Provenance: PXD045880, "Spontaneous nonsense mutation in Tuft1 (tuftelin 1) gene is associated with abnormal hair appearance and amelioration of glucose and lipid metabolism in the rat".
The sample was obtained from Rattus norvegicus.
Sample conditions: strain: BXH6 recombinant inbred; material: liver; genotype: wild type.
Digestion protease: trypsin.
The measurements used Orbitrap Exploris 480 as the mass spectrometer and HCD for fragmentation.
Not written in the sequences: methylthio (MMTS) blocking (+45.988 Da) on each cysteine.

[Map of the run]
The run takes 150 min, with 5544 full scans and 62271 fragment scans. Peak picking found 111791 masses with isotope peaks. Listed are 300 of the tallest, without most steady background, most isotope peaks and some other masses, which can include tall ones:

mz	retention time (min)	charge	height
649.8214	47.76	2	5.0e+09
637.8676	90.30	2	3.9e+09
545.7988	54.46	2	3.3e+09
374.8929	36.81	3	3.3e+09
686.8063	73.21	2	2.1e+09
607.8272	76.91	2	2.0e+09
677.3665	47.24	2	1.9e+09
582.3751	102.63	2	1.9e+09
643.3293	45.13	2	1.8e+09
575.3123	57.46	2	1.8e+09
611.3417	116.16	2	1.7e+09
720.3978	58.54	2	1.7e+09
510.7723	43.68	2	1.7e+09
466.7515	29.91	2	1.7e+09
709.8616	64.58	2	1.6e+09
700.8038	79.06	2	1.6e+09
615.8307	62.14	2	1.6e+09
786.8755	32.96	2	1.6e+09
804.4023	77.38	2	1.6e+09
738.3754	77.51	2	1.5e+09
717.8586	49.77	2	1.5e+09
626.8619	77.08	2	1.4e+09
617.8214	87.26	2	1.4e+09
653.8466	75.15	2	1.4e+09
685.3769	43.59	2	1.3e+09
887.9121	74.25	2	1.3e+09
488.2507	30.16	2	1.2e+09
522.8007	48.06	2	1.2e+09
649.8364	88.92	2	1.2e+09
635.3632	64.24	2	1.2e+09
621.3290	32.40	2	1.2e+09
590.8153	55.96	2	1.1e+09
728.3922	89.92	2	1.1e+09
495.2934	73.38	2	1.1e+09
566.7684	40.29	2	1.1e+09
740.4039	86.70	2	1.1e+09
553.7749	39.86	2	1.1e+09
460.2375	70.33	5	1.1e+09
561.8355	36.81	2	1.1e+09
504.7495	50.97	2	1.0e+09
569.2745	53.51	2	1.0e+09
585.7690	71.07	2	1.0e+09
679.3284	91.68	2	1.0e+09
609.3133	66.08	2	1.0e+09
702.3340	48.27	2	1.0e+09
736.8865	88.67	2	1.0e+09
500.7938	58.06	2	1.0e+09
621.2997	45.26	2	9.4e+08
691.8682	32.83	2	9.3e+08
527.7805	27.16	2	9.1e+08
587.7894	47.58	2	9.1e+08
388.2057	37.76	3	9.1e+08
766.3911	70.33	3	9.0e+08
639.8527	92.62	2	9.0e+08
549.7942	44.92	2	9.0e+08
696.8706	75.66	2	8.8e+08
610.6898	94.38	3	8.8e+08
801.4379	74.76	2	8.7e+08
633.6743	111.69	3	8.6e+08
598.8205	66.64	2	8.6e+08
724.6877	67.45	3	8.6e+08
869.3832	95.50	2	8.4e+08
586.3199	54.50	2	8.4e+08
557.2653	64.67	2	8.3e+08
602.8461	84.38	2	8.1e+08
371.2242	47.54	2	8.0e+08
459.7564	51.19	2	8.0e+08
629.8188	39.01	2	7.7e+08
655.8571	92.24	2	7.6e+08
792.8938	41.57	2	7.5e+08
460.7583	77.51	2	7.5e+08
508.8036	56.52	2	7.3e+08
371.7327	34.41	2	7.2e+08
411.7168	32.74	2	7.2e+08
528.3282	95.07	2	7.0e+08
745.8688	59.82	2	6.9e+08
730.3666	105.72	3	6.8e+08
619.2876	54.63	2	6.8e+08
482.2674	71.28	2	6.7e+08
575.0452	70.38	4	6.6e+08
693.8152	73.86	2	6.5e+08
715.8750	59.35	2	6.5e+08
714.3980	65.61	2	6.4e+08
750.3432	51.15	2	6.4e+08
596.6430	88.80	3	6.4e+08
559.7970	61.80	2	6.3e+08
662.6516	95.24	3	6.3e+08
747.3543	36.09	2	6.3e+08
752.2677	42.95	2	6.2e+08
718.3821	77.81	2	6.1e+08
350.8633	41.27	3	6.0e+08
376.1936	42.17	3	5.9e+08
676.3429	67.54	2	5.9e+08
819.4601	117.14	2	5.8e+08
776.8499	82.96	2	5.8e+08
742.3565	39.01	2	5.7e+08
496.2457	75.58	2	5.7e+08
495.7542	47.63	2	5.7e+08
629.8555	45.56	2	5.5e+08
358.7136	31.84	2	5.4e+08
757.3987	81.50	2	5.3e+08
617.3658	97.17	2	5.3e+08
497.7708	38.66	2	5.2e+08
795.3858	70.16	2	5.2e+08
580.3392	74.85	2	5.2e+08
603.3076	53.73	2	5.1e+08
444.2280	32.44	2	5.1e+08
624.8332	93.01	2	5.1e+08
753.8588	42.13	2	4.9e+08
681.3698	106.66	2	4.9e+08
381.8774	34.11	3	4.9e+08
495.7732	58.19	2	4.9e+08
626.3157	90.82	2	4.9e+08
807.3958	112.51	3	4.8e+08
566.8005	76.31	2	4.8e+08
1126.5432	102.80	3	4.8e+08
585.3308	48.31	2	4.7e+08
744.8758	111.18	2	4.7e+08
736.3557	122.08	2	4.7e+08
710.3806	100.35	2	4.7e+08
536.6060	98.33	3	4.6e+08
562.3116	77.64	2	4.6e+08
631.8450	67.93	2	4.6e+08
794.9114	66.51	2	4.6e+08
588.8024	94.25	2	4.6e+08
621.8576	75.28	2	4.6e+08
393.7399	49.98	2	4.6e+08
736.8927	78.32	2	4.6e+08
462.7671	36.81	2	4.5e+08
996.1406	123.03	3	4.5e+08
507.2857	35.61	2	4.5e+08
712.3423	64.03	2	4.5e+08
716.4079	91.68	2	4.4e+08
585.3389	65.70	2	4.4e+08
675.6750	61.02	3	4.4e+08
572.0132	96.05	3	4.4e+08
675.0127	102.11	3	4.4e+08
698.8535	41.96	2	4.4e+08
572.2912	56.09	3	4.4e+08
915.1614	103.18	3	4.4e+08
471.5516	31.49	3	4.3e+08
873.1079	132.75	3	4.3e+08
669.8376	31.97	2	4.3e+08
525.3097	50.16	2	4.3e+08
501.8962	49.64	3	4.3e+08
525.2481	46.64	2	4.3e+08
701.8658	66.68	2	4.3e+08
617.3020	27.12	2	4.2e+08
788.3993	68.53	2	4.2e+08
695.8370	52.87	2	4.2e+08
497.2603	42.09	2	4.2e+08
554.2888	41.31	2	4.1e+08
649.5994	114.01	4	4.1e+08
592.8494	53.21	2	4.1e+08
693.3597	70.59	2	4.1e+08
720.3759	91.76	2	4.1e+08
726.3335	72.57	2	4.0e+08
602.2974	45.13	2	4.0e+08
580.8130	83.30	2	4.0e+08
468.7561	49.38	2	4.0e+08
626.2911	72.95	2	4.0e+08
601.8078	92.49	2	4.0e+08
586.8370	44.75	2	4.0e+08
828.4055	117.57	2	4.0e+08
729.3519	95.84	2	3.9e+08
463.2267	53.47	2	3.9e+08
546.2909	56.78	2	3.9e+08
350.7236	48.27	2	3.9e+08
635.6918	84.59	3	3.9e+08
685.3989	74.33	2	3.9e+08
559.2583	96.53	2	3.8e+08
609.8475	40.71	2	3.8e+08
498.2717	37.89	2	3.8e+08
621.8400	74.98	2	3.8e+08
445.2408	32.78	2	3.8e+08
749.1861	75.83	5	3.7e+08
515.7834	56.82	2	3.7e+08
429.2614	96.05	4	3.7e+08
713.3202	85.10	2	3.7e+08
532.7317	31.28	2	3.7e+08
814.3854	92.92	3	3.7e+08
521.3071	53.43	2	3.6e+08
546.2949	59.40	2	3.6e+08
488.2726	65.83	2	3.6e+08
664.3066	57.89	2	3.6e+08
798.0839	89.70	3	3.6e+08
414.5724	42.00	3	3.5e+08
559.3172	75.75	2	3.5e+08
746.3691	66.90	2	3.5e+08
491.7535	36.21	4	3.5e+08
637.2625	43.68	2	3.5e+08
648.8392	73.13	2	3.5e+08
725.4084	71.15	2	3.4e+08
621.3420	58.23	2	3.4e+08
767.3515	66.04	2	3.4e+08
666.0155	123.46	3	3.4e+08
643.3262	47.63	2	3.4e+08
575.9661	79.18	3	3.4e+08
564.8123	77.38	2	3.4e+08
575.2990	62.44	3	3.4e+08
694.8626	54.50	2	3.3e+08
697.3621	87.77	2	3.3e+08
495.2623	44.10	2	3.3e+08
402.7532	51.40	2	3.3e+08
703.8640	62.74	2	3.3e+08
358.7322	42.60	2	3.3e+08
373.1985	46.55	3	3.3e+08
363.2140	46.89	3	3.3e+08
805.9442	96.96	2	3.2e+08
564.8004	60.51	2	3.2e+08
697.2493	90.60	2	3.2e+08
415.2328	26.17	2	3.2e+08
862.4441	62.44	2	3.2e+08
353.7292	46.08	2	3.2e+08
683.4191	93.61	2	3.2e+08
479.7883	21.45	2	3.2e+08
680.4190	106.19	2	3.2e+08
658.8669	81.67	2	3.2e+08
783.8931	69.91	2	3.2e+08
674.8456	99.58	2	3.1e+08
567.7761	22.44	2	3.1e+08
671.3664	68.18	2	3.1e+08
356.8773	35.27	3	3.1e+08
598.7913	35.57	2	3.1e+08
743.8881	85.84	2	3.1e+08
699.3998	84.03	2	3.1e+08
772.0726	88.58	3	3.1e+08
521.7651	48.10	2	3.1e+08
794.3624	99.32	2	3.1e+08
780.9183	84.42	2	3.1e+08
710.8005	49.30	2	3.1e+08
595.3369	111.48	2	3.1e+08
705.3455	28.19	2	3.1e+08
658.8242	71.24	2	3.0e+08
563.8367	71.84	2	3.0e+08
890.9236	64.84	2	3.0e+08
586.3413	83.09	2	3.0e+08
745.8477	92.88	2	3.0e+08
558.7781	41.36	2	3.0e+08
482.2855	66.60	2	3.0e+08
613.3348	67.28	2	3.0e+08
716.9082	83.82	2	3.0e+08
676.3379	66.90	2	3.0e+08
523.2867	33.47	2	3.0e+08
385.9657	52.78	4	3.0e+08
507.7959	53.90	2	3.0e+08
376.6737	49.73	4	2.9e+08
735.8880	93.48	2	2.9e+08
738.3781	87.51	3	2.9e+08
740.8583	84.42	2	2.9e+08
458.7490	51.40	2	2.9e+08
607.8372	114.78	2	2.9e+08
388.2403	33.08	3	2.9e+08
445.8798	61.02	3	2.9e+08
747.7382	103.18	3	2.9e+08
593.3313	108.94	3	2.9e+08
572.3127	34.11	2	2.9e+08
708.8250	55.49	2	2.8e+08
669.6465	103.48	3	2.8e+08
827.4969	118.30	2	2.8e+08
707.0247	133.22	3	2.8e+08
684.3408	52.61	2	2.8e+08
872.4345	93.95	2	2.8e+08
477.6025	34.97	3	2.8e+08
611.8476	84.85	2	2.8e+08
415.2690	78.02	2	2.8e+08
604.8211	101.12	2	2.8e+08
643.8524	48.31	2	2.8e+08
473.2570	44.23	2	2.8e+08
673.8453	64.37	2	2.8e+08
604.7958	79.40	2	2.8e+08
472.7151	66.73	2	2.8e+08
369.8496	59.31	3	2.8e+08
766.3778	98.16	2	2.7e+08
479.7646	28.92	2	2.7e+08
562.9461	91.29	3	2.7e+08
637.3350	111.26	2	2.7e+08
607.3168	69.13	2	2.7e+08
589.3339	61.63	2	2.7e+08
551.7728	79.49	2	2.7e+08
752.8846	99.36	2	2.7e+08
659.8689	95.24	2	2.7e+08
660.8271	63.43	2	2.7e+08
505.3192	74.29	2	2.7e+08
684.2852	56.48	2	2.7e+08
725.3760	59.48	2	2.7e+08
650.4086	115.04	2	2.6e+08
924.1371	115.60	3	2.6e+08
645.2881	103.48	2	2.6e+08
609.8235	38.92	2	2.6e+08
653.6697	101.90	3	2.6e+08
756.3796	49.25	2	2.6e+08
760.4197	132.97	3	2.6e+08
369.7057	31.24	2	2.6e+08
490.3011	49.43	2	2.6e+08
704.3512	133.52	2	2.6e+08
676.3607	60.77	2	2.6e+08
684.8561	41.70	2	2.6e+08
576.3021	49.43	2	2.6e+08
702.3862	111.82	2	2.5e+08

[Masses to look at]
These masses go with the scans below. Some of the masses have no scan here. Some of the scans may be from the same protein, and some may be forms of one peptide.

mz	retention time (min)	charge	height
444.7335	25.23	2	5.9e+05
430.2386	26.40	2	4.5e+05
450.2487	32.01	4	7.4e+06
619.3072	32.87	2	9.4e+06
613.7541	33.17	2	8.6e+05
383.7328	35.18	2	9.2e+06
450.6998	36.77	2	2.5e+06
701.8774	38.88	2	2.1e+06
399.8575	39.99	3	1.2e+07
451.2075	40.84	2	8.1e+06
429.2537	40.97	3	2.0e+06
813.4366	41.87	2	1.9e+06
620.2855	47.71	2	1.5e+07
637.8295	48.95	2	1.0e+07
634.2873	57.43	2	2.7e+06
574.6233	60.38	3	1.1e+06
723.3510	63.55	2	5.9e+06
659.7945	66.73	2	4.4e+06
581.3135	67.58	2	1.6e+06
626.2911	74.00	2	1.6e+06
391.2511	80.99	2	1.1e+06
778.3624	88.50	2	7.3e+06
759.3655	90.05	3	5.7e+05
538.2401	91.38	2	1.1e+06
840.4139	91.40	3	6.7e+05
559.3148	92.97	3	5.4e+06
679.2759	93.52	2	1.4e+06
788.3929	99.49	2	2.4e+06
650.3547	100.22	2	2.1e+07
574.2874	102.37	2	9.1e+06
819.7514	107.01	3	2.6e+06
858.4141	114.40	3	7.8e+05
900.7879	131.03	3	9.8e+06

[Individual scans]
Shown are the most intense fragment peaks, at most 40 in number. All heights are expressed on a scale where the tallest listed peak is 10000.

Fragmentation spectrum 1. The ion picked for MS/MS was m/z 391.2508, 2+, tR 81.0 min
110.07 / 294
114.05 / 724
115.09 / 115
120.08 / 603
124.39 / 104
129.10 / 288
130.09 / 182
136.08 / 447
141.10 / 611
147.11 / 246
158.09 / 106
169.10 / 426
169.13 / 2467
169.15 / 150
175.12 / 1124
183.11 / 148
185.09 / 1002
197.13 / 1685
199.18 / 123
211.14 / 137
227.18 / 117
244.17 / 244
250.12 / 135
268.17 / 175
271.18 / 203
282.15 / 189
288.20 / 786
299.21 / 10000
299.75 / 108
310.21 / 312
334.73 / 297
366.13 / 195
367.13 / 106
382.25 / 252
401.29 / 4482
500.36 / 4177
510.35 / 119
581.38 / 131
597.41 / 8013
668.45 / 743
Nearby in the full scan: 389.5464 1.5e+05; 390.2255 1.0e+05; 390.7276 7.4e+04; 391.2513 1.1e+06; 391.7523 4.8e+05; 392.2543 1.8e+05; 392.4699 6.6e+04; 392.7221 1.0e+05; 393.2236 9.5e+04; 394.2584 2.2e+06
Peptide matches:
1. (+42.01)-AAPVLLR 0.99
Explained peaks:
299.21  y5^2
597.41  y5
401.29  y3
500.36  y4
169.13  int PV-28
197.13  int PV
175.12  y1
185.09  b2
288.20  y2
668.45  y6
114.05  b1
141.10  int AP-28
169.10  int AP
310.21  int PVL
334.73  y6^2
382.25  p-18^2
271.18  y2-17
282.15  b3
268.17  int APV
199.18  int LL-28
227.18  int LL
158.09  y1-17

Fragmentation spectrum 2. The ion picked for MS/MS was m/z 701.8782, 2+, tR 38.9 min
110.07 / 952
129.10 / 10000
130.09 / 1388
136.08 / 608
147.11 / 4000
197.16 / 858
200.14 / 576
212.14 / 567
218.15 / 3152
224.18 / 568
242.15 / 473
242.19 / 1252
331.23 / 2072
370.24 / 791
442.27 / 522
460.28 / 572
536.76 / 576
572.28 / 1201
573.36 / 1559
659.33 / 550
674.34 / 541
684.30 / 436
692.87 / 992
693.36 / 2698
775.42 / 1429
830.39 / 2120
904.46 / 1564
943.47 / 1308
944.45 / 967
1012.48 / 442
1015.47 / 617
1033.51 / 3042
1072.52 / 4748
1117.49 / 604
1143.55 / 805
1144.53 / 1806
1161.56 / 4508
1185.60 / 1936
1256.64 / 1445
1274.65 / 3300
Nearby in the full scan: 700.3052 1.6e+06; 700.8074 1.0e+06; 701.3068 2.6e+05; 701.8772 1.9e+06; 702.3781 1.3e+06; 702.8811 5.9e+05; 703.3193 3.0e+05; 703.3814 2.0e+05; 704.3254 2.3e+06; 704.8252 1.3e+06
Peptide matches:
1. KLQEESDLELAK 0.99
Explained peaks:
129.10  y1-18
1072.52  b9
1161.56  y10
147.11  y1
1274.65  y11
218.15  y2
1033.51  y9
693.36  p-17^2
830.39  b7
331.23  y3
1185.60  b10
1144.53  y10-17
904.46  y8
573.36  y5
1256.64  b11
775.42  y7
130.09  y1-17
943.47  b8
242.19  b2
572.28  y10-18^2
692.87  p-18^2
1143.55  y10-18
370.24  b3
200.14  y2-18
536.76  b9^2
460.28  y4
224.18  b2-18
242.15  int LQ

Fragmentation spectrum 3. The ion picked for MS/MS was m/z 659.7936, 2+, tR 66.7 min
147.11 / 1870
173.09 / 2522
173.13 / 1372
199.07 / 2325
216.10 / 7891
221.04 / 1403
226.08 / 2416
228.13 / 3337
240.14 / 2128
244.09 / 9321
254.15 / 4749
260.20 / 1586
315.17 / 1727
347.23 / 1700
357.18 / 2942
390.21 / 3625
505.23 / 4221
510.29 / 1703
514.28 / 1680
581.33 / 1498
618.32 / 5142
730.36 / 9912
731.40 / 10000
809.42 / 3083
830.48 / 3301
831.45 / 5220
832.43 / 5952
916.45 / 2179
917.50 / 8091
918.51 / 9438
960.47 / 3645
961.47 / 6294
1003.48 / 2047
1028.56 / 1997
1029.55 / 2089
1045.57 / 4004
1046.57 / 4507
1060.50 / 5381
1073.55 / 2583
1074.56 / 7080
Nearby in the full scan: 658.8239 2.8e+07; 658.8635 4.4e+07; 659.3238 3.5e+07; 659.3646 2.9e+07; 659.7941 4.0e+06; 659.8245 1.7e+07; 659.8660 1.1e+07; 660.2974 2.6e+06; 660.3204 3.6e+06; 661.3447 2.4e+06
Peptide matches:
1. CATSTPAFFAEK 0.90
Explained peaks:
809.42  y7
147.11  y1
221.04  b2
Another precursor seems to contribute: ATVQSVLLDSAGR/2 at m/z 658.86, with b2 173.09, y4 390.21, y5 505.23, y6 618.32, y8 830.48, y9 917.50

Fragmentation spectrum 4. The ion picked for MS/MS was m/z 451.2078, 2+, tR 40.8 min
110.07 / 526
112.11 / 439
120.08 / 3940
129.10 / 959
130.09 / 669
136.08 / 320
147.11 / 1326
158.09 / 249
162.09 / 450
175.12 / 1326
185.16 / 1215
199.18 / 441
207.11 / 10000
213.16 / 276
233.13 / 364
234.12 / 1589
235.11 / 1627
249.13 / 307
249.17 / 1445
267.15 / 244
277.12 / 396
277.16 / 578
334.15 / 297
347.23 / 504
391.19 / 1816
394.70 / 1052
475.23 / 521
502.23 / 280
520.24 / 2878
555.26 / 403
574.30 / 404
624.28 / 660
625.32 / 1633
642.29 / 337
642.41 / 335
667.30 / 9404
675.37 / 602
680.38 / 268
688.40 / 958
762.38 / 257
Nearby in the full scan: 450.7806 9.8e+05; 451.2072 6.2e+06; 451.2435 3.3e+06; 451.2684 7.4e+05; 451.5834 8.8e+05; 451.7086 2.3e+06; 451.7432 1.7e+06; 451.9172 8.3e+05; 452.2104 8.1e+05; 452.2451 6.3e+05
Peptide matches:
1. SFFESER 0.95
Explained peaks:
207.11  a2
667.30  y5
120.08  imm F
520.24  y4
391.19  y3
235.11  b2
175.12  y1
277.12  int FE
249.13  int FE-28
334.15  y5^2
502.23  y4-18
158.09  y1-17

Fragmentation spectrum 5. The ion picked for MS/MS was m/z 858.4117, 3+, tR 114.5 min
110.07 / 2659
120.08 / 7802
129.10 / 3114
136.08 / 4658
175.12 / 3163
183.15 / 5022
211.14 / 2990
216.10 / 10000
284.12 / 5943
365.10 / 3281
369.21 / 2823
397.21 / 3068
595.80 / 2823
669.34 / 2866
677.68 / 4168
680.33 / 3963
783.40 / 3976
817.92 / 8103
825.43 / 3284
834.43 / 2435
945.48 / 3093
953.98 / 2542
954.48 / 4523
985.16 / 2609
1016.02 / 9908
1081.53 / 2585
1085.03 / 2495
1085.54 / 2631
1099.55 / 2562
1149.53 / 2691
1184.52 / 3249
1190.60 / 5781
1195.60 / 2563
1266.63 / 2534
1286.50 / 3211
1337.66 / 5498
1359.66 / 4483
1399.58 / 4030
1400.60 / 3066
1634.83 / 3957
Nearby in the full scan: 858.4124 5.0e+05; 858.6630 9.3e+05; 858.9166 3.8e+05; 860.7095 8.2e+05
Peptide matches:
1. EAGFCIQEAAGLFPTSHSVLYMR 0.90
Explained peaks:
120.08  imm F
1190.60  y10
1337.66  y11
136.08  imm Y
954.48  y17^2 iso1
825.43  y15^2
175.12  y1
669.34  y11^2
595.80  y10^2
110.07  imm H
953.98  y17^2
1085.03  y19^2

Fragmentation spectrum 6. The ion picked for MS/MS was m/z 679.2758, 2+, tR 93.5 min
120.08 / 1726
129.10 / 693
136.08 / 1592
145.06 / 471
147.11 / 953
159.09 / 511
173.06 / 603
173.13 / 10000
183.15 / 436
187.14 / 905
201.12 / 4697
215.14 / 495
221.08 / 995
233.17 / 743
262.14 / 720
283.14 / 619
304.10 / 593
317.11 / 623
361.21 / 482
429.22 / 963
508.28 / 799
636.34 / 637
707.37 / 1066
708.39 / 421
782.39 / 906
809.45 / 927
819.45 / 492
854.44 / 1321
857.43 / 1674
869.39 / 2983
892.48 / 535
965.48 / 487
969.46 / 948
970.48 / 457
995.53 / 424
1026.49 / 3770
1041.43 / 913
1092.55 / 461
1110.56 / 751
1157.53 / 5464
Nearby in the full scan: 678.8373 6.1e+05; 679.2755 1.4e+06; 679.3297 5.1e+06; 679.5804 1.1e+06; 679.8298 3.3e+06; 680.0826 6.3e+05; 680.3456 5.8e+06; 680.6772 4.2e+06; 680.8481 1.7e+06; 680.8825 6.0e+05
Peptide matches:
1. GDGSGDPCTDLFK 0.90
Explained peaks:
869.39  y7
120.08  imm F
147.11  y1
1041.43  y9
129.10  y1-18
317.11  b4
173.06  b2
145.06  a2
Another precursor seems to contribute: TVMGDFAQFVDK/2 at m/z 679.33, with b2 201.12, y2 262.14, y3 361.21, y4 508.28, y5 636.34, y6 707.37, y7 854.44, y9 1026.49, y10 1157.53

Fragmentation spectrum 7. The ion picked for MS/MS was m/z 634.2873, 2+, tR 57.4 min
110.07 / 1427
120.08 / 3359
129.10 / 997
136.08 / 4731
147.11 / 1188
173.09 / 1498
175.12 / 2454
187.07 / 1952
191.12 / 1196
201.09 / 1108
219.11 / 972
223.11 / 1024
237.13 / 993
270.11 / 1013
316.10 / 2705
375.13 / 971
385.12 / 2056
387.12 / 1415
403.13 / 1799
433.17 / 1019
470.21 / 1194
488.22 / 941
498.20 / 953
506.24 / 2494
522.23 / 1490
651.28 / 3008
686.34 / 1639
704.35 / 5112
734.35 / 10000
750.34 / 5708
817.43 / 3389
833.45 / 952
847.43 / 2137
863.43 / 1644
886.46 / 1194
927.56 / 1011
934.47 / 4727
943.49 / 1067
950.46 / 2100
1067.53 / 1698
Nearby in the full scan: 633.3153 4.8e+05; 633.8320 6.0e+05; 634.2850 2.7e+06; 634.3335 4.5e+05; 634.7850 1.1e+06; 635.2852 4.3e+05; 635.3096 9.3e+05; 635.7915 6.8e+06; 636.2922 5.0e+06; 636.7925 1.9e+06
Peptide matches:
1. EGMSIVEAM(+15.99)ER 0.50
2. EGM(+15.99)SIVEAMER 0.45
Positional isomers that this scan does not fully resolve.
Explained peaks (first sequence):
750.34  y6
651.28  y5
175.12  y1
950.46  y8
187.07  b2
863.43  y7
686.34  y6-64
522.23  y4
886.46  y8-64

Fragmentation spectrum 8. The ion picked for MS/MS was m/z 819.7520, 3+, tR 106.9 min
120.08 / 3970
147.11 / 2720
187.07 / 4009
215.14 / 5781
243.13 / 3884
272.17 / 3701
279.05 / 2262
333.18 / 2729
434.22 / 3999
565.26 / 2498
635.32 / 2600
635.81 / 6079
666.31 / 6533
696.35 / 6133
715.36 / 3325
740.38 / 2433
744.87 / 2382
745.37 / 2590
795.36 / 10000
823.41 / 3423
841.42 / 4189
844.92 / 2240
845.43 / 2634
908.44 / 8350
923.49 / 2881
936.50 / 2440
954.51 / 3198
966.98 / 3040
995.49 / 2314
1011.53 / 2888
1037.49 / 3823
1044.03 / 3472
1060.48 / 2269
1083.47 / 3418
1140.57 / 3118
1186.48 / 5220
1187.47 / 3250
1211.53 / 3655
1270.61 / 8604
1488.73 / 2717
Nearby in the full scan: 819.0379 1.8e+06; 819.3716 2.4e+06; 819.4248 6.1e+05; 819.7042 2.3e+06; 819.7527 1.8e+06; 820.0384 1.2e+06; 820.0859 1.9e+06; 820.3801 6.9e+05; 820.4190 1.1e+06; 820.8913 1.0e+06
Peptide matches:
1. ELAGPGPFTVFAPLSSSFNHEPR 0.90
Explained peaks:
1270.61  y11
635.81  y11^2
215.14  a2
120.08  imm F
243.13  b2
272.17  y2
1044.03  y19^2
715.36  y20^3
966.98  y17^2
1488.73  y13
845.43  y15^2 iso1
745.37  y13^2 iso1
744.87  y13^2
995.49  y18^2
1060.48  y9
844.92  y15^2

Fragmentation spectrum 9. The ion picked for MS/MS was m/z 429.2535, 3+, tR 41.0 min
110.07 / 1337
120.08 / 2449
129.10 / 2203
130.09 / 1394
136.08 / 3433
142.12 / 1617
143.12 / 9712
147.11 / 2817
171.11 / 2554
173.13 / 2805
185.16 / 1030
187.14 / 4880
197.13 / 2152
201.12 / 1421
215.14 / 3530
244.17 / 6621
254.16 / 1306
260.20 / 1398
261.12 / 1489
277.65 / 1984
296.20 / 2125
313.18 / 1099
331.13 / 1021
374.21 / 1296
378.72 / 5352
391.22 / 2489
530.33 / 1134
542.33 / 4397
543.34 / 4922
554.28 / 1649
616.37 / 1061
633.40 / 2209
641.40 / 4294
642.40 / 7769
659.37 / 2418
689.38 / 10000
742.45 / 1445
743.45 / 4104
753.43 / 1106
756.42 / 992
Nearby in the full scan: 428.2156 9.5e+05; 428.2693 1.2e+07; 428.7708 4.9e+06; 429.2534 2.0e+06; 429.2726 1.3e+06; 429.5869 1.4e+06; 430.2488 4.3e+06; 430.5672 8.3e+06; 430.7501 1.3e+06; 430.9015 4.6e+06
Peptide matches:
1. RPHYVPYILK 0.99
Explained peaks:
187.14  y3^2
136.08  imm Y
147.11  y1
391.22  b3
633.40  y5
129.10  y1-18
277.65  b4^2
554.28  b4
260.20  y2
130.09  y1-17
110.07  imm H
254.16  b2
374.21  int PYI
616.37  y5-17

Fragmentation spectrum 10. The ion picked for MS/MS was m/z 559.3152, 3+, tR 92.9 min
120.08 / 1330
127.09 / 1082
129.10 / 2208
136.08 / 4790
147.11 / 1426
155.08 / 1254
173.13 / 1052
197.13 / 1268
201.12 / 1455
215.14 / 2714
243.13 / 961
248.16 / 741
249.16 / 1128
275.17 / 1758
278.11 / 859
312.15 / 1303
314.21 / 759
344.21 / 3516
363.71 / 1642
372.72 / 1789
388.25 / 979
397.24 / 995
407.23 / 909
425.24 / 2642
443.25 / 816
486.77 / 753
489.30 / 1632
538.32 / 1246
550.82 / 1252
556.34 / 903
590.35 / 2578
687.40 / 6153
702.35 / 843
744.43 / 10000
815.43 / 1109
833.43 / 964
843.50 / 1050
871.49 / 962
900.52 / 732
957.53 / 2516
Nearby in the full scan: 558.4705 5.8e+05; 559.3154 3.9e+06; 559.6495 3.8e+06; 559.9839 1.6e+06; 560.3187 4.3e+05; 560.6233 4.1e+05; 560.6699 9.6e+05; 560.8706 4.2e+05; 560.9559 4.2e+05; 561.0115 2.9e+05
Peptide matches:
1. ELSILYGGVGPTTIGAK 0.99
Explained peaks:
744.43  y8
687.40  y7
136.08  imm Y
344.21  y7^2
215.14  a2
425.24  b4-18
590.35  y6
957.53  y11
129.10  y1-18
372.72  y8^2
275.17  y3
363.71  y8-18^2
489.30  y5
201.12  y2-17
147.11  y1
312.15  b3-18
155.08  int GP
538.32  b5-18
815.43  b8-18
127.09  int GP-28
843.50  y9
388.25  y4
243.13  b2
556.34  b5
278.11  int YGG
443.25  b4
314.21  int LSI
900.52  y10

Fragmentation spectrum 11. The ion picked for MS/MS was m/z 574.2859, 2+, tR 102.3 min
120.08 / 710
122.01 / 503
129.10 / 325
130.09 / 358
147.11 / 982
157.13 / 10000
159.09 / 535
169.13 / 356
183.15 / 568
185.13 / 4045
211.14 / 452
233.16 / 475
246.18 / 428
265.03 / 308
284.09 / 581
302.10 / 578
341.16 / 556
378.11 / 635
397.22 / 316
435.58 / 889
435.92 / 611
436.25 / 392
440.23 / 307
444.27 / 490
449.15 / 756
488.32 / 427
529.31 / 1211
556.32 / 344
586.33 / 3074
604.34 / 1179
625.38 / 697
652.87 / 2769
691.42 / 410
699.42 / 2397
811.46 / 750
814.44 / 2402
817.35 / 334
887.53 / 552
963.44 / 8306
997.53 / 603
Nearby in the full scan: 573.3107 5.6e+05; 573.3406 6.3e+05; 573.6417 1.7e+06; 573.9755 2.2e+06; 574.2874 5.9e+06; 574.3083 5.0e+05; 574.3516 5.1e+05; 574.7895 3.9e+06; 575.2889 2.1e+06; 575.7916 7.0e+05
Peptide matches:
1. ALCDLGPWVK 0.99
Explained peaks:
157.13  a2
963.44  y8
185.13  b2
586.33  y5
814.44  y7
699.42  y6
529.31  y4
147.11  y1
449.15  b4
378.11  int LCD
341.16  int GPW
159.09  imm W
246.18  y2
130.09  y1-17
129.10  y1-18
265.03  int CD
440.23  int GPWV

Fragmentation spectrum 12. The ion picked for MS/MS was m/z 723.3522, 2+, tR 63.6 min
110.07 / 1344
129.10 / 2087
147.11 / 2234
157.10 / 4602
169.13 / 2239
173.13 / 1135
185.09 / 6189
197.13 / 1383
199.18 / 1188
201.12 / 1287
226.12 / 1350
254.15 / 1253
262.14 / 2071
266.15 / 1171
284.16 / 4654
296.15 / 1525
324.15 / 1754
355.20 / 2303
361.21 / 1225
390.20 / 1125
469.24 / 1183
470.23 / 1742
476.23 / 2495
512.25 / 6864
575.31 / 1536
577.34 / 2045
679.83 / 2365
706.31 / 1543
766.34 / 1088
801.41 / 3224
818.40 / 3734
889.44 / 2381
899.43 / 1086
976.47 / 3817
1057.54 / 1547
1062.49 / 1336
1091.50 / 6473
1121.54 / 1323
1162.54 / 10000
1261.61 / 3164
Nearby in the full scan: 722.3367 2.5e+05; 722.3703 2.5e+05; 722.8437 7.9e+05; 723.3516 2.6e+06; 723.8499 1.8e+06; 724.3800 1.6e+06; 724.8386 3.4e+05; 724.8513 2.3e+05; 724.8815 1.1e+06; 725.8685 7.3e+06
Peptide matches:
1. SPVADSAGWVDVDK 0.99
Explained peaks:
1162.54  y11
1091.50  y10
185.09  b2
284.16  b3
157.10  a2
976.47  y9
818.40  y7
1261.61  y12
476.23  y4
889.44  y8
679.83  y13^2
169.13  int PV-28
147.11  y1
129.10  y1-18
262.14  y2
470.23  b5
575.31  y5
197.13  int PV
361.21  y3
266.15  b3-18

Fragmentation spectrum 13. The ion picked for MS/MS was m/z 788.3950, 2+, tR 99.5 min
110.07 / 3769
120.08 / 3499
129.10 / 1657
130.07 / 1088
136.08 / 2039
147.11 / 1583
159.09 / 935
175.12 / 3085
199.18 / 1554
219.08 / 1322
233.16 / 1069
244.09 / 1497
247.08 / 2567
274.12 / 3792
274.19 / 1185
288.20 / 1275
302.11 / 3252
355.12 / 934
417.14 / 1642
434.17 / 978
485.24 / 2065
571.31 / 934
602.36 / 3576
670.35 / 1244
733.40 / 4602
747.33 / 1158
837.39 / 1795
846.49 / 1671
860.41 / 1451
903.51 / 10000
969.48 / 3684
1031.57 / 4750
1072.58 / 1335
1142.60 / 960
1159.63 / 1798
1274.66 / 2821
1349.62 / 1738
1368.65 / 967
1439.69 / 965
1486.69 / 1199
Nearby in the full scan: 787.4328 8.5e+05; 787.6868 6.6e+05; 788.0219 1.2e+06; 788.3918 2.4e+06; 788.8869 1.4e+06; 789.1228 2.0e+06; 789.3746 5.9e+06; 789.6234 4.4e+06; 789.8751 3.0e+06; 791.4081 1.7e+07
Peptide matches:
1. DWDQQGLMSQVLR 0.90
Explained peaks:
903.51  y8
1031.57  y9
733.40  y6
274.12  a2
602.36  y5
302.11  b2
175.12  y1
1274.66  y11
1159.63  y10
846.49  y7
417.14  b3
244.09  int DQ
219.08  int MS
288.20  y2
1142.60  y10-17
159.09  imm W
571.31  y10-18^2

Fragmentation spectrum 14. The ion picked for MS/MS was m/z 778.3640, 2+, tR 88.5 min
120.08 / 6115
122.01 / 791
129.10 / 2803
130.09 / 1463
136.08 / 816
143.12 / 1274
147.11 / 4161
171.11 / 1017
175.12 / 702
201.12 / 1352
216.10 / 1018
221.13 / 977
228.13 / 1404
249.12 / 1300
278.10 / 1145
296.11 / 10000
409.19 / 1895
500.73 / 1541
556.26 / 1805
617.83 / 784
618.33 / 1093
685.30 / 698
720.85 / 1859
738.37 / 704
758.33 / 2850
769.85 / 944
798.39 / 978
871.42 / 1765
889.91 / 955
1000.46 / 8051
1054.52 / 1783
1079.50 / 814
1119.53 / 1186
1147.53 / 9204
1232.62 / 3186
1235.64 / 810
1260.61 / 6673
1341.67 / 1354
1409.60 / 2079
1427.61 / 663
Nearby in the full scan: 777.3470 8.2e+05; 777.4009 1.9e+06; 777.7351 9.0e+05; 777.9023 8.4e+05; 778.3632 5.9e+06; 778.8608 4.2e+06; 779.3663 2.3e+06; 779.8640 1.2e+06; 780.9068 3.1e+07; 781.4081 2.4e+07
Peptide matches:
1. DIEREDIEFICK 0.99
Explained peaks:
296.11  y2
1147.53  b9
1000.46  b8
1260.61  b10
120.08  imm F
147.11  y1
1232.62  a10
758.33  b6
129.10  y1-18
1409.60  b11
409.19  y3
720.85  y11^2
556.26  y4
871.42  b7
500.73  b8^2
130.09  y1-17
201.12  a2
1119.53  a9
278.10  y2-18
798.39  y6
769.85  p-17^2
685.30  y5

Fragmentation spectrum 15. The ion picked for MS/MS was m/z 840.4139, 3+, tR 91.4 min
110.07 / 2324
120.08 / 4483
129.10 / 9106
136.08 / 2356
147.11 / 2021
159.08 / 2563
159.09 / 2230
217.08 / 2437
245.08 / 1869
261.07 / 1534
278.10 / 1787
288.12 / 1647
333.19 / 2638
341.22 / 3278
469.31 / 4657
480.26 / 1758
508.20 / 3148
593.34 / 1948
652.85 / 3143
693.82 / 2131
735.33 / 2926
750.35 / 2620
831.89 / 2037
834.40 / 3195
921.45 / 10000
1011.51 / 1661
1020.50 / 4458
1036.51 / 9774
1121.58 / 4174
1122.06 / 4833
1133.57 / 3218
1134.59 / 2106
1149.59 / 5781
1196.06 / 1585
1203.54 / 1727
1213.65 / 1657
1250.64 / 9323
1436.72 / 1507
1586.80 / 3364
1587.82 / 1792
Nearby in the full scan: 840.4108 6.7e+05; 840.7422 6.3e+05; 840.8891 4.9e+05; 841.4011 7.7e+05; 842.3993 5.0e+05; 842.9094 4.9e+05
Peptide matches:
1. KCPDSDLKPQEVLVSVNIPCSR 0.90
Explained peaks:
1020.50  y9
1121.58  y20^2
1586.80  y14
1133.57  y10
834.40  y7
508.20  y4
735.33  y6
750.35  b13^2
693.82  b12^2
278.10  b2
1196.06  y21^2
261.07  b2-17

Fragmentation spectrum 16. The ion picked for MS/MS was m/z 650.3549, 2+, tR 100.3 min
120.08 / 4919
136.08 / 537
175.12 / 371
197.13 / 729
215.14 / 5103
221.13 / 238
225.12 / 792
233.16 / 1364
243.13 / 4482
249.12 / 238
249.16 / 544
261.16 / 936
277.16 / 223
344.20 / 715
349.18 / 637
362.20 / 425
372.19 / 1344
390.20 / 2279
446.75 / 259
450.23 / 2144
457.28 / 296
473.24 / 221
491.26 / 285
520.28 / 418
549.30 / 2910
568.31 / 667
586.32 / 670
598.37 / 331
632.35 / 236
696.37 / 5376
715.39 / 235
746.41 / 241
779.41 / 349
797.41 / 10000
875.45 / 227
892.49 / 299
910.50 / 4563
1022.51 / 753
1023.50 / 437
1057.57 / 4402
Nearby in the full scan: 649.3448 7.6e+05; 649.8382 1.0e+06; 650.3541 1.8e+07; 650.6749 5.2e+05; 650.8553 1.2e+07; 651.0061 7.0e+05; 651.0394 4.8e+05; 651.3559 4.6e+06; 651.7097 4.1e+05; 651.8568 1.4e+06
Peptide matches:
1. ELFLTFVTSSR 0.99
Explained peaks:
797.41  y7
696.37  y6
215.14  a2
120.08  imm F
910.50  y8
243.13  b2
1057.57  y9
549.30  y5
390.20  b3
450.23  y4
233.16  int LF-28
372.19  b3-18
261.16  int LF
225.12  b2-18
586.32  b5-18
349.18  y3
362.20  a3
520.28  y9-18^2
175.12  y1
892.49  y8-18
446.75  y8-18^2
221.13  int TF-28
249.12  int TF

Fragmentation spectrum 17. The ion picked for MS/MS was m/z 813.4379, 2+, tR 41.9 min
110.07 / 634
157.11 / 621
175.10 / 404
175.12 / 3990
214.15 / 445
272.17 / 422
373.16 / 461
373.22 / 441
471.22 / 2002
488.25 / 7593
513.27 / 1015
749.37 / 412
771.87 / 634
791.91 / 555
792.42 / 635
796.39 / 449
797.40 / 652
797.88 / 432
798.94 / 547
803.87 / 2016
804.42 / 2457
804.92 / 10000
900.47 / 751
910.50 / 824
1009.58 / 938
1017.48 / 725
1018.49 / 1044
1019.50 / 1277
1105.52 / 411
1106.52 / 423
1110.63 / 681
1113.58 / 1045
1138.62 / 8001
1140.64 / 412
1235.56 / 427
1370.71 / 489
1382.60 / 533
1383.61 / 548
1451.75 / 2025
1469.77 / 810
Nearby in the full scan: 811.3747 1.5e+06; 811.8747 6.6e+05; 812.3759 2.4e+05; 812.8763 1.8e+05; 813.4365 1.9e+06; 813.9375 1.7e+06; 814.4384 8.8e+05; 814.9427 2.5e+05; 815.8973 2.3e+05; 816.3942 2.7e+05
Peptide matches:
1. RVGAENVAIVEPSER 0.99
Explained peaks:
804.92  p-17^2
1138.62  b11
488.25  y4
175.12  y1
804.42  p-18^2
1451.75  b14
471.22  y4-17
1113.58  y10
513.27  b5
1009.58  b10
910.50  b9
1469.77  y14
900.47  y8
1110.63  a11
157.11  y1-18
1370.71  y13

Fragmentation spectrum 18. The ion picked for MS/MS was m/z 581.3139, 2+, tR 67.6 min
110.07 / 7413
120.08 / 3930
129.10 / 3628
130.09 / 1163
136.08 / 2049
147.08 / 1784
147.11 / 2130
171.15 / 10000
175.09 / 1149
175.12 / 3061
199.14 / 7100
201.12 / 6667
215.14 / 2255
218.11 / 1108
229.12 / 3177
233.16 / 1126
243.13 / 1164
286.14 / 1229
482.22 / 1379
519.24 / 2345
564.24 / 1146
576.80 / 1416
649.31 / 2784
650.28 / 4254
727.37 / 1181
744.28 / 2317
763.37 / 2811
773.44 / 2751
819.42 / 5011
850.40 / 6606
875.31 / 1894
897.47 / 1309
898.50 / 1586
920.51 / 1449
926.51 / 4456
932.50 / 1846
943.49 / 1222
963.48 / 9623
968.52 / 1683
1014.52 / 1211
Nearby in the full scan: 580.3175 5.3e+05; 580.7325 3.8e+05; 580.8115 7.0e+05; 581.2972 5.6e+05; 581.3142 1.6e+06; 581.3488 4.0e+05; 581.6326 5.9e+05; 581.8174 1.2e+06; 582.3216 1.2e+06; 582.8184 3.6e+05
Peptide matches:
1. VVLSLMGDEAK 0.99
Explained peaks:
171.15  a2
963.48  y9
199.14  b2
201.12  y2-17
850.40  y8
650.28  y6
129.10  y1-18
763.37  y7
519.24  y5
147.11  y1
130.09  y1-17

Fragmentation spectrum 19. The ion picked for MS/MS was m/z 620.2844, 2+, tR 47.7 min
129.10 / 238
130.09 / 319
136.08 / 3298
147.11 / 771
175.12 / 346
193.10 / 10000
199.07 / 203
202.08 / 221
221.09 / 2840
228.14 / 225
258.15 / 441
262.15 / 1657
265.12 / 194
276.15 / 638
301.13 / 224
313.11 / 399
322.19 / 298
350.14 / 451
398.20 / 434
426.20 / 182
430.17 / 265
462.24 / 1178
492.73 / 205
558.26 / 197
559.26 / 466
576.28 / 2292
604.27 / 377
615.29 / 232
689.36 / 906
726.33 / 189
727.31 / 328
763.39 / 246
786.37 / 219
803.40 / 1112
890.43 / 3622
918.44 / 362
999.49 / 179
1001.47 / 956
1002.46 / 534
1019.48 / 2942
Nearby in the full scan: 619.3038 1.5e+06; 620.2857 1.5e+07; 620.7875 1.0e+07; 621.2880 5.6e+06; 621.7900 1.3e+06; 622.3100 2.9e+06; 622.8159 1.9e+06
Peptide matches:
1. GYESNINWEK 0.99
Explained peaks:
193.10  a2
890.43  y7
136.08  imm Y
1019.48  y8
221.09  b2
576.28  y4
462.24  y3
803.40  y6
1001.47  y8-18
689.36  y5
147.11  y1
276.15  y2
1002.46  y8-17
559.26  y4-17
350.14  b3
258.15  y2-18
130.09  y1-17
430.17  int NWE
129.10  y1-18
228.14  int NI
301.13  int NW
202.08  int SN
786.37  y6-17
558.26  y4-18

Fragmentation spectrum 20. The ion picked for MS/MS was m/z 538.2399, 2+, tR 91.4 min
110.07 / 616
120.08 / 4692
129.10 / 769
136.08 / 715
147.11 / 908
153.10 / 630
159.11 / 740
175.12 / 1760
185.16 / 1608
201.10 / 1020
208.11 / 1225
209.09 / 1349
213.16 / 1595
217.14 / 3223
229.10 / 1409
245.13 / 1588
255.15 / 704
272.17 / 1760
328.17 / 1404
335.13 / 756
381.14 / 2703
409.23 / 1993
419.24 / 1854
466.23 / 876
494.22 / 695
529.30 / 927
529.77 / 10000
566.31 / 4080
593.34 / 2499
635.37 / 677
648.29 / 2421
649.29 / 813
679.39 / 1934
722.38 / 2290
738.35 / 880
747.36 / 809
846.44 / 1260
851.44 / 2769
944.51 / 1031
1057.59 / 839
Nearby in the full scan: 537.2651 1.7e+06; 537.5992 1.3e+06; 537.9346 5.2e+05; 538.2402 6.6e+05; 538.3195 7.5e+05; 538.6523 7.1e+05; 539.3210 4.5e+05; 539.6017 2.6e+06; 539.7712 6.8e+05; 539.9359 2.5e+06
Peptide matches:
1. CGFEGLFTR 0.90
Explained peaks:
120.08  imm F
851.44  y7-18
593.34  y5
722.38  y6
175.12  y1

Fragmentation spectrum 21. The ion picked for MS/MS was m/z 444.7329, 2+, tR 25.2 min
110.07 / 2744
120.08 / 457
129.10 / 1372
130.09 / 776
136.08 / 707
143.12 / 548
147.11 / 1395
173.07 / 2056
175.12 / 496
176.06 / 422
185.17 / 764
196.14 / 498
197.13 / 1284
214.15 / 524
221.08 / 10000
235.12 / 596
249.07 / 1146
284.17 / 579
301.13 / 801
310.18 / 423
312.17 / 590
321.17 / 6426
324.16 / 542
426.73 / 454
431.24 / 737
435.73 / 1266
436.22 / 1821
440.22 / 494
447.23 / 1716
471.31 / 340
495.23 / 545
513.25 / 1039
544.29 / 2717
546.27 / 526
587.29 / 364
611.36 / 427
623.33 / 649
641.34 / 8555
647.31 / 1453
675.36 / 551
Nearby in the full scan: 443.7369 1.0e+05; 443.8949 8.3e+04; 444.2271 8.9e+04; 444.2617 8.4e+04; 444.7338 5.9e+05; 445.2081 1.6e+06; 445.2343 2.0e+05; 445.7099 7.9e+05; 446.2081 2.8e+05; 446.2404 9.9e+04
Peptide matches:
1. QLTDFHK 0.99
Explained peaks:
110.07  imm H
436.22  p-17^2
647.31  y5
147.11  y1
129.10  y1-18
435.73  p-18^2
130.09  y1-17
431.24  y3
284.17  y2
324.16  y5^2
546.27  y4
214.15  a2
440.22  b4-18
120.08  imm F
587.29  b5-18

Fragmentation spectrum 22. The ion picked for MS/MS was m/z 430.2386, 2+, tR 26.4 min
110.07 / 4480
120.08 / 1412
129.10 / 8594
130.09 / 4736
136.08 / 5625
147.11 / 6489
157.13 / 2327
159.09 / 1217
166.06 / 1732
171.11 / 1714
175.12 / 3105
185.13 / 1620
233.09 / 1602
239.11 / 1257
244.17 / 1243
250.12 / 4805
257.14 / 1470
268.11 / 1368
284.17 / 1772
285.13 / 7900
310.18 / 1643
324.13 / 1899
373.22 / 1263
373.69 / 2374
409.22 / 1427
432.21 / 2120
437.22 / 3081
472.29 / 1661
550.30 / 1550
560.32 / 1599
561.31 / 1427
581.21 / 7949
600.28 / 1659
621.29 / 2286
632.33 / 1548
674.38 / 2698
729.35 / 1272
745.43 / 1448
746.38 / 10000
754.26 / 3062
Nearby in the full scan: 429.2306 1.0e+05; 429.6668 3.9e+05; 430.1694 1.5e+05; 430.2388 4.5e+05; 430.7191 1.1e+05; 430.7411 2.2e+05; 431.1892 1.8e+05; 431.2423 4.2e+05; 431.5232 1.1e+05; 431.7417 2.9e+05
Peptide matches:
1. LGEHLYK 0.99
Explained peaks:
746.38  y6
129.10  y1-18
147.11  y1
136.08  imm Y
130.09  y1-17
110.07  imm H
437.22  b4
373.69  y6^2
324.13  int GEH
171.11  b2
310.18  y2
560.32  y4
550.30  b5
409.22  a4
729.35  y6-17

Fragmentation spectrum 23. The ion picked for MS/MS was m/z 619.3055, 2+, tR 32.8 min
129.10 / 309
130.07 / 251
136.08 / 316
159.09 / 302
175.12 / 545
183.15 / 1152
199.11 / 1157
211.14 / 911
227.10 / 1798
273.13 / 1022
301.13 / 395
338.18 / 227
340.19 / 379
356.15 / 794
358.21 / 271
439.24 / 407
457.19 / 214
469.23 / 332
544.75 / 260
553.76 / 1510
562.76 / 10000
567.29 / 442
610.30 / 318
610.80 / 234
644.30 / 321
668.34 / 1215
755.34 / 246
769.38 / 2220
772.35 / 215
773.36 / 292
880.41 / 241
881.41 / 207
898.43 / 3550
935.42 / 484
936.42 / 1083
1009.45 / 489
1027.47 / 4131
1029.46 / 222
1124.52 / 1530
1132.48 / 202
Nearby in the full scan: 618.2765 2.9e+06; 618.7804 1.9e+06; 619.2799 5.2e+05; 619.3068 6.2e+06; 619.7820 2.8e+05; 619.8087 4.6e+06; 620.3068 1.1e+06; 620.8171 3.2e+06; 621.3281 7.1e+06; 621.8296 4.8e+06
Peptide matches:
1. LPEETTQTYR 0.99
Explained peaks:
562.76  y9^2
1027.47  y8
898.43  y7
769.38  y6
227.10  int PE
1124.52  y9
553.76  y9-18^2
668.34  y5
199.11  int PE-28
183.15  a2
211.14  b2
356.15  int PEE
175.12  y1
1009.45  y8-18
567.29  y4
340.19  b3
469.23  b4
610.30  p-18^2
136.08  imm Y
880.41  y7-18
610.80  p-17^2
338.18  y2
457.19  int PEET
881.41  y7-17

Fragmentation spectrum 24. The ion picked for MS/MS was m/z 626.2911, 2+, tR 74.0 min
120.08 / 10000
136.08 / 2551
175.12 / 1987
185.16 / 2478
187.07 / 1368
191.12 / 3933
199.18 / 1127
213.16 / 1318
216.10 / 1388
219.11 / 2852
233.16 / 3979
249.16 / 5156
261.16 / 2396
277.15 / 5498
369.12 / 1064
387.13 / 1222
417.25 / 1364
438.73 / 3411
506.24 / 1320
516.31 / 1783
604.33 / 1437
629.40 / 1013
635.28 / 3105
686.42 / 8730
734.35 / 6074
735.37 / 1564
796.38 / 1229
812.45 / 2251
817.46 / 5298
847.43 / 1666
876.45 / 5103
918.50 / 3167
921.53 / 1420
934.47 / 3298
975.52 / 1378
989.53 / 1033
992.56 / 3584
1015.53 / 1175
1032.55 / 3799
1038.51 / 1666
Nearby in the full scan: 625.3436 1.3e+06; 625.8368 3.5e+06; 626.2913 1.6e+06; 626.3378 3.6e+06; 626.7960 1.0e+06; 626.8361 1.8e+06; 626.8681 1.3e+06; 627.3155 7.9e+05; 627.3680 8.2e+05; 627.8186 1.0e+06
Peptide matches:
1. EGMSIVEAMER 0.99
Explained peaks:
734.35  y6
934.47  y8
635.28  y5
175.12  y1
847.43  y7
187.07  b2
506.24  y4
387.13  b4-18
Another precursor seems to contribute: FANTMGLVIER/2 at m/z 625.83, with b2 219.11, y3 417.25, y4 516.31, y5 629.40, y6 686.42, y7 817.46, y8 918.50, y9 1032.55

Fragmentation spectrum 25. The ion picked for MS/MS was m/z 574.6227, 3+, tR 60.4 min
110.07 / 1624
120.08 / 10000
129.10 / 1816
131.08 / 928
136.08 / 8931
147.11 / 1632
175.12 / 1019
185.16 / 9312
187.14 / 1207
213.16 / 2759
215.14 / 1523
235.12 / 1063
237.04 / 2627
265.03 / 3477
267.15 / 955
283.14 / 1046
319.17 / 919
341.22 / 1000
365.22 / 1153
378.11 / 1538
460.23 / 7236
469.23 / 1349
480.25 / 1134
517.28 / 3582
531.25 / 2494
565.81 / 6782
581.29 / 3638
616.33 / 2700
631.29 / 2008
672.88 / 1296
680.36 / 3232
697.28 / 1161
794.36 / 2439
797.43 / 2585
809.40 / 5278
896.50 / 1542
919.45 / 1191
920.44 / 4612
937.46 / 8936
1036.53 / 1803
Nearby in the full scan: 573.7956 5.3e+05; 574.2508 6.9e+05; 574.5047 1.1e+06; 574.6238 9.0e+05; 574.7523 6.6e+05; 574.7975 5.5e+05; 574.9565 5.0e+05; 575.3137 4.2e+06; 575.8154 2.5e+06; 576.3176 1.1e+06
Peptide matches:
1. DCLITPHVSHLSTPR 0.99
Explained peaks:
565.81  y10^2
517.28  y9^2
265.03  b2
616.33  y11^2
237.04  a2
797.43  y7
110.07  imm H
896.50  y8
378.11  b3
672.88  y12^2
175.12  y1
Another precursor seems to contribute: LVQEVTDFAK/2 at m/z 575.31, with y1 147.11, b2 213.16, b3 341.22, y3 365.22, y4 480.25, y5 581.29, y6 680.36, y7 809.40, y8 937.46, y9 1036.53

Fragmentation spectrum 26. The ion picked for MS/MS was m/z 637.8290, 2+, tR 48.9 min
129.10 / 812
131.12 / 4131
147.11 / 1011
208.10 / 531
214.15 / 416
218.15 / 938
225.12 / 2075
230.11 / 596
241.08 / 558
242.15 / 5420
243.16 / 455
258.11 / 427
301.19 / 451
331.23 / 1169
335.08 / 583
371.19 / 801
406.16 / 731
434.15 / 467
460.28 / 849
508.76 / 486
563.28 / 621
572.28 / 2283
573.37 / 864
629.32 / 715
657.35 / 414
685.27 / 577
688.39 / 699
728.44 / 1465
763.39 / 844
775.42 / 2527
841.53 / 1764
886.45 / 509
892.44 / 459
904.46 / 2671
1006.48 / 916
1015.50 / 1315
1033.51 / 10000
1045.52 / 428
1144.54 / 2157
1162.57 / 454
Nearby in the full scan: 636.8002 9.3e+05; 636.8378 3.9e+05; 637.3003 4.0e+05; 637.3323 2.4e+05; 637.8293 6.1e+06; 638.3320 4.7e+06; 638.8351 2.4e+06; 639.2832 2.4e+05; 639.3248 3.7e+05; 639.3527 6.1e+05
Against scan 2, the neutral mass is about 128.10 Da lighter. The peaks in common include scan 2's y1, y2, y3, y4, y7, y8 and y9. Shifted by that mass: scan 2's b3 to 242.15 (b2 here).
Peptide matches:
1. LQEESDLELAK 0.99
Explained peaks:
1033.51  y9
242.15  b2
904.46  y8
775.42  y7
572.28  y10-18^2
1144.54  y10-17
225.12  b2-17
1015.50  y9-18
331.23  y3
147.11  y1
218.15  y2
460.28  y4
129.10  y1-18
371.19  b3
629.32  p-17^2
688.39  y6
230.11  int QE-28
685.27  b6-17
886.45  y8-18
258.11  int QE
214.15  a2

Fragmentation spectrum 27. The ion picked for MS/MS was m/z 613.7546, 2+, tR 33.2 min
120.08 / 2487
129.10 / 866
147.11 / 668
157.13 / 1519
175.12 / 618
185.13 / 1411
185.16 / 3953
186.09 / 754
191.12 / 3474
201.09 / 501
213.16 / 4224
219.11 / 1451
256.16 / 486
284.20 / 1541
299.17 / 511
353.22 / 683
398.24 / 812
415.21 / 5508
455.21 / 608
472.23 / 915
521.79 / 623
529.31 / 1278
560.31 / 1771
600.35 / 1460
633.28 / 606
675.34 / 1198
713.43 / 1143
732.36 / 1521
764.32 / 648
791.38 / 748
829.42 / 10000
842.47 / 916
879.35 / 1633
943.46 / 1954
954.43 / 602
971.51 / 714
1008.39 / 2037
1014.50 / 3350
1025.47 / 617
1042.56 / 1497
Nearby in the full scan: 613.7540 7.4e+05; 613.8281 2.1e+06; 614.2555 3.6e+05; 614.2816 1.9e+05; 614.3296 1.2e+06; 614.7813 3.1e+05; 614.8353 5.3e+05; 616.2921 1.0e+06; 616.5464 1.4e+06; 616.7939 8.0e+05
Peptide matches:
1. AFEDMDQNEK 0.99
Explained peaks:
191.12  a2
120.08  imm F
1008.39  y8
879.35  y7
219.11  b2
129.10  y1-18
147.11  y1
764.32  y6
633.28  y5

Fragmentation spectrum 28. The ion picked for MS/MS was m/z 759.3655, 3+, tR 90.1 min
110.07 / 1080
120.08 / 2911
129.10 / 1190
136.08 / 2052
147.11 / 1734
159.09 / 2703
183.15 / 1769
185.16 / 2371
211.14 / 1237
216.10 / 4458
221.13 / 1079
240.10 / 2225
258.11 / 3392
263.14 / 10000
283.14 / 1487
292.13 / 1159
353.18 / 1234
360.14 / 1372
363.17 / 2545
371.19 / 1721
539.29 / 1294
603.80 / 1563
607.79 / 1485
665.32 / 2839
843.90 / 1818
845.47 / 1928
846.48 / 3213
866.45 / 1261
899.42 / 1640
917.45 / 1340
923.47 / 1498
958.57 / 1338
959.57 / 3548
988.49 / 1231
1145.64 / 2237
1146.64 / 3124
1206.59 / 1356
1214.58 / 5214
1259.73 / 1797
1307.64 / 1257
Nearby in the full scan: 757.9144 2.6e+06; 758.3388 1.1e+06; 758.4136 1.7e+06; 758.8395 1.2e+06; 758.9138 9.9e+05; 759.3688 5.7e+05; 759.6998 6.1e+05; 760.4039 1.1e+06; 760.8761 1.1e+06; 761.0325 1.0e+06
Peptide matches:
1. SQFVQPICLPEAGSSFPTGHK 0.90
Explained peaks:
1214.58  y12
216.10  b2
258.11  int EAG
120.08  imm F
363.17  b3
240.10  int EAG-18
843.90  y16^2
147.11  y1
607.79  y12^2
360.14  int PIC
917.45  y9
988.49  y10
129.10  y1-18
110.07  imm H

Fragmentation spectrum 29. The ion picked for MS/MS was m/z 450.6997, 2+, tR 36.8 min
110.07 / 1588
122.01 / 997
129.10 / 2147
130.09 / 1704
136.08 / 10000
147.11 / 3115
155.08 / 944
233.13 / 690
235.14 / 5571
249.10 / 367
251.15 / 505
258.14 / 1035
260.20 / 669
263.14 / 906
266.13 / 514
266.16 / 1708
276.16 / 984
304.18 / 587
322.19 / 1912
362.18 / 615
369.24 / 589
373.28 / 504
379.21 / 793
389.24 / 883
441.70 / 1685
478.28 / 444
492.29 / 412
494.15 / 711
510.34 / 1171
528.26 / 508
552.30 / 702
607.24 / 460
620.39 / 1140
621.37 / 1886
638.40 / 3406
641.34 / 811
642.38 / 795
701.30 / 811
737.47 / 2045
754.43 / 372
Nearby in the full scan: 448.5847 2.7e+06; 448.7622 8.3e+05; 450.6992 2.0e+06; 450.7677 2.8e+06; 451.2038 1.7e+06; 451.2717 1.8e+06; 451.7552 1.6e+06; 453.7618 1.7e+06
Peptide matches:
1. QACYIEK 0.99
Explained peaks:
136.08  imm Y
147.11  y1
129.10  y1-18
130.09  y1-17
441.70  p-18^2
258.14  y2-18
276.16  y2
389.24  y3
701.30  y5
494.15  b4-18
552.30  y4
607.24  b5-18

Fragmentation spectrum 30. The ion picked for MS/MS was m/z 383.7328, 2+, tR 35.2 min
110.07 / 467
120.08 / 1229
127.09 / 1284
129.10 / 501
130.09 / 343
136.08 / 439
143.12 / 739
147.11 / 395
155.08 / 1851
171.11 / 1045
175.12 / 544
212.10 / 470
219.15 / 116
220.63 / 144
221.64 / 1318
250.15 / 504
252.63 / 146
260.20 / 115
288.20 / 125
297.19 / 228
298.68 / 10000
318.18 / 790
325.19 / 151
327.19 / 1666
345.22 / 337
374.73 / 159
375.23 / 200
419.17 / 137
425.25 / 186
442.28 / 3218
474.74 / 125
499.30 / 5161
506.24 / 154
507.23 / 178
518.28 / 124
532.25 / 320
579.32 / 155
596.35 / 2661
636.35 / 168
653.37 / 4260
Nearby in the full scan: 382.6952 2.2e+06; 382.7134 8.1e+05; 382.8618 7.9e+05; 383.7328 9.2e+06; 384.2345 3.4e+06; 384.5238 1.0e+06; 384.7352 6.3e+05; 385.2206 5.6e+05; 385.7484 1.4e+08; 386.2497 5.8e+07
Peptide matches:
1. LGPGPGLR 0.99
Explained peaks:
298.68  y6^2
499.30  y5
653.37  y7
442.28  y4
596.35  y6
155.08  int GP
327.19  y7^2
221.64  y4^2
127.09  int GP-28
171.11  b2
143.12  a2
175.12  y1
250.15  y5^2
212.10  int GPG
345.22  y3
297.19  a4
425.25  y4-17
636.35  y7-17
374.73  p-18^2
579.32  y6-17
325.19  b4
288.20  y2

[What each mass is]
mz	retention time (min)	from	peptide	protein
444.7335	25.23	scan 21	QLTDFHK	Tnpo3
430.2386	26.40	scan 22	LGEHLYK	Tnpo3
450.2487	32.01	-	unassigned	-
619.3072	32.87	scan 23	LPEETTQTYR	Aox1
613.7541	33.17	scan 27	AFEDMDQNEK	Stab2
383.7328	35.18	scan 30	LGPGPGLR	Tfr2
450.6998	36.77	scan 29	QACYIEK	Anxa1
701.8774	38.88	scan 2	KLQEESDLELAK	Eif3j
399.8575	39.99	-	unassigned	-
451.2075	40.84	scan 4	SFFESER	Aox1
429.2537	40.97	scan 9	RPHYVPYILK	Slc10a1
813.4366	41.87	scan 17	RVGAENVAIVEPSER	Sqor
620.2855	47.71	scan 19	GYESNINWEK	Aox1
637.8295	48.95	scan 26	LQEESDLELAK	Eif3j
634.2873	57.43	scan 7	EGMSIVEAM(+15.99)ER (site uncertain)	Ppia
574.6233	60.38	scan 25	DCLITPHVSHLSTPR	Ranbp2
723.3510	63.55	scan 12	SPVADSAGWVDVDK	Sqor
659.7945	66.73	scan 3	CATSTPAFFAEK	Anxa1
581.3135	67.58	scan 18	VVLSLMGDEAK	Akap1
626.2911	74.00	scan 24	EGMSIVEAMER	Ppia
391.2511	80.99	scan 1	(+42.01)-AAPVLLR	Vkorc1l1
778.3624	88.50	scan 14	DIEREDIEFICK	Cct4
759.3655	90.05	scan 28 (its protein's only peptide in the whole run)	SQFVQPICLPEAGSSFPTGHK	Hgfac (rests on one peptide)
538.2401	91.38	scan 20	CGFEGLFTR	Ranbp2
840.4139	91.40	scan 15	KCPDSDLKPQEVLVSVNIPCSR	Aox1
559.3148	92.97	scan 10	ELSILYGGVGPTTIGAK	Aox1
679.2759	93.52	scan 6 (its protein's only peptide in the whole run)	GDGSGDPCTDLFK	Triap1 (rests on one peptide)
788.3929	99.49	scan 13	DWDQQGLMSQVLR	Stab2
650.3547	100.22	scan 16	ELFLTFVTSSR	Aox1
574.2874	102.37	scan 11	ALCDLGPWVK	Vkorc1l1
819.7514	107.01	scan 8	ELAGPGPFTVFAPLSSSFNHEPR	Stab2
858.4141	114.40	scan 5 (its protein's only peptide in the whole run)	EAGFCIQEAAGLFPTSHSVLYMR	Ttc7a (rests on one peptide)
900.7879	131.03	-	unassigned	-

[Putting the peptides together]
- Scans 1 and 11: 2 peptides of Vitamin K epoxide reductase complex subunit 1-like protein 1 (Vkorc1l1, Q6TEK3). These scans cover residues 2-8 and 48-57 of its 176 residues.
- Scans 2 and 26: 2 peptides of Eukaryotic translation initiation factor 3 subunit J (Eif3j, A0JPM9). These scans cover residues 123-134 of its 259 residues.
- Scans 3 and 29: 2 peptides of Annexin A1 (Anxa1, P07150). These scans cover residues 10-16 and 270-281 of its 346 residues.
- Scans 4, 10, 15, 16, 19 and 23: 6 peptides of Aldehyde oxidase 1 (Aox1, Q9Z0U5). These scans cover residues 325-334, 398-419, 457-473, 608-618, 710-716 and 1139-1148 of its 1333 residues.
- Scans 8, 13 and 27: 3 peptides of Stabilin-2 (Stab2, E0X583). These scans cover residues 1025-1034, 1609-1631 and 1634-1646 of its 2539 residues.
- Scans 12 and 17: 2 peptides of Sulfide:quinone oxidoreductase, mitochondrial (Sqor, A0A9K3Y7D1). These scans cover residues 65-79 and 307-320 of its 450 residues.
- Scans 20 and 25: 2 peptides of E3 SUMO-protein ligase RanBP2 (Ranbp2, A0A8I5YC36). These scans cover residues 1646-1654 and 2321-2335 of its 3114 residues.
- Scans 21 and 22: 2 peptides of Transportin 3 (Tnpo3, D4AAM0). These scans cover residues 349-355 and 894-900 of its 923 residues.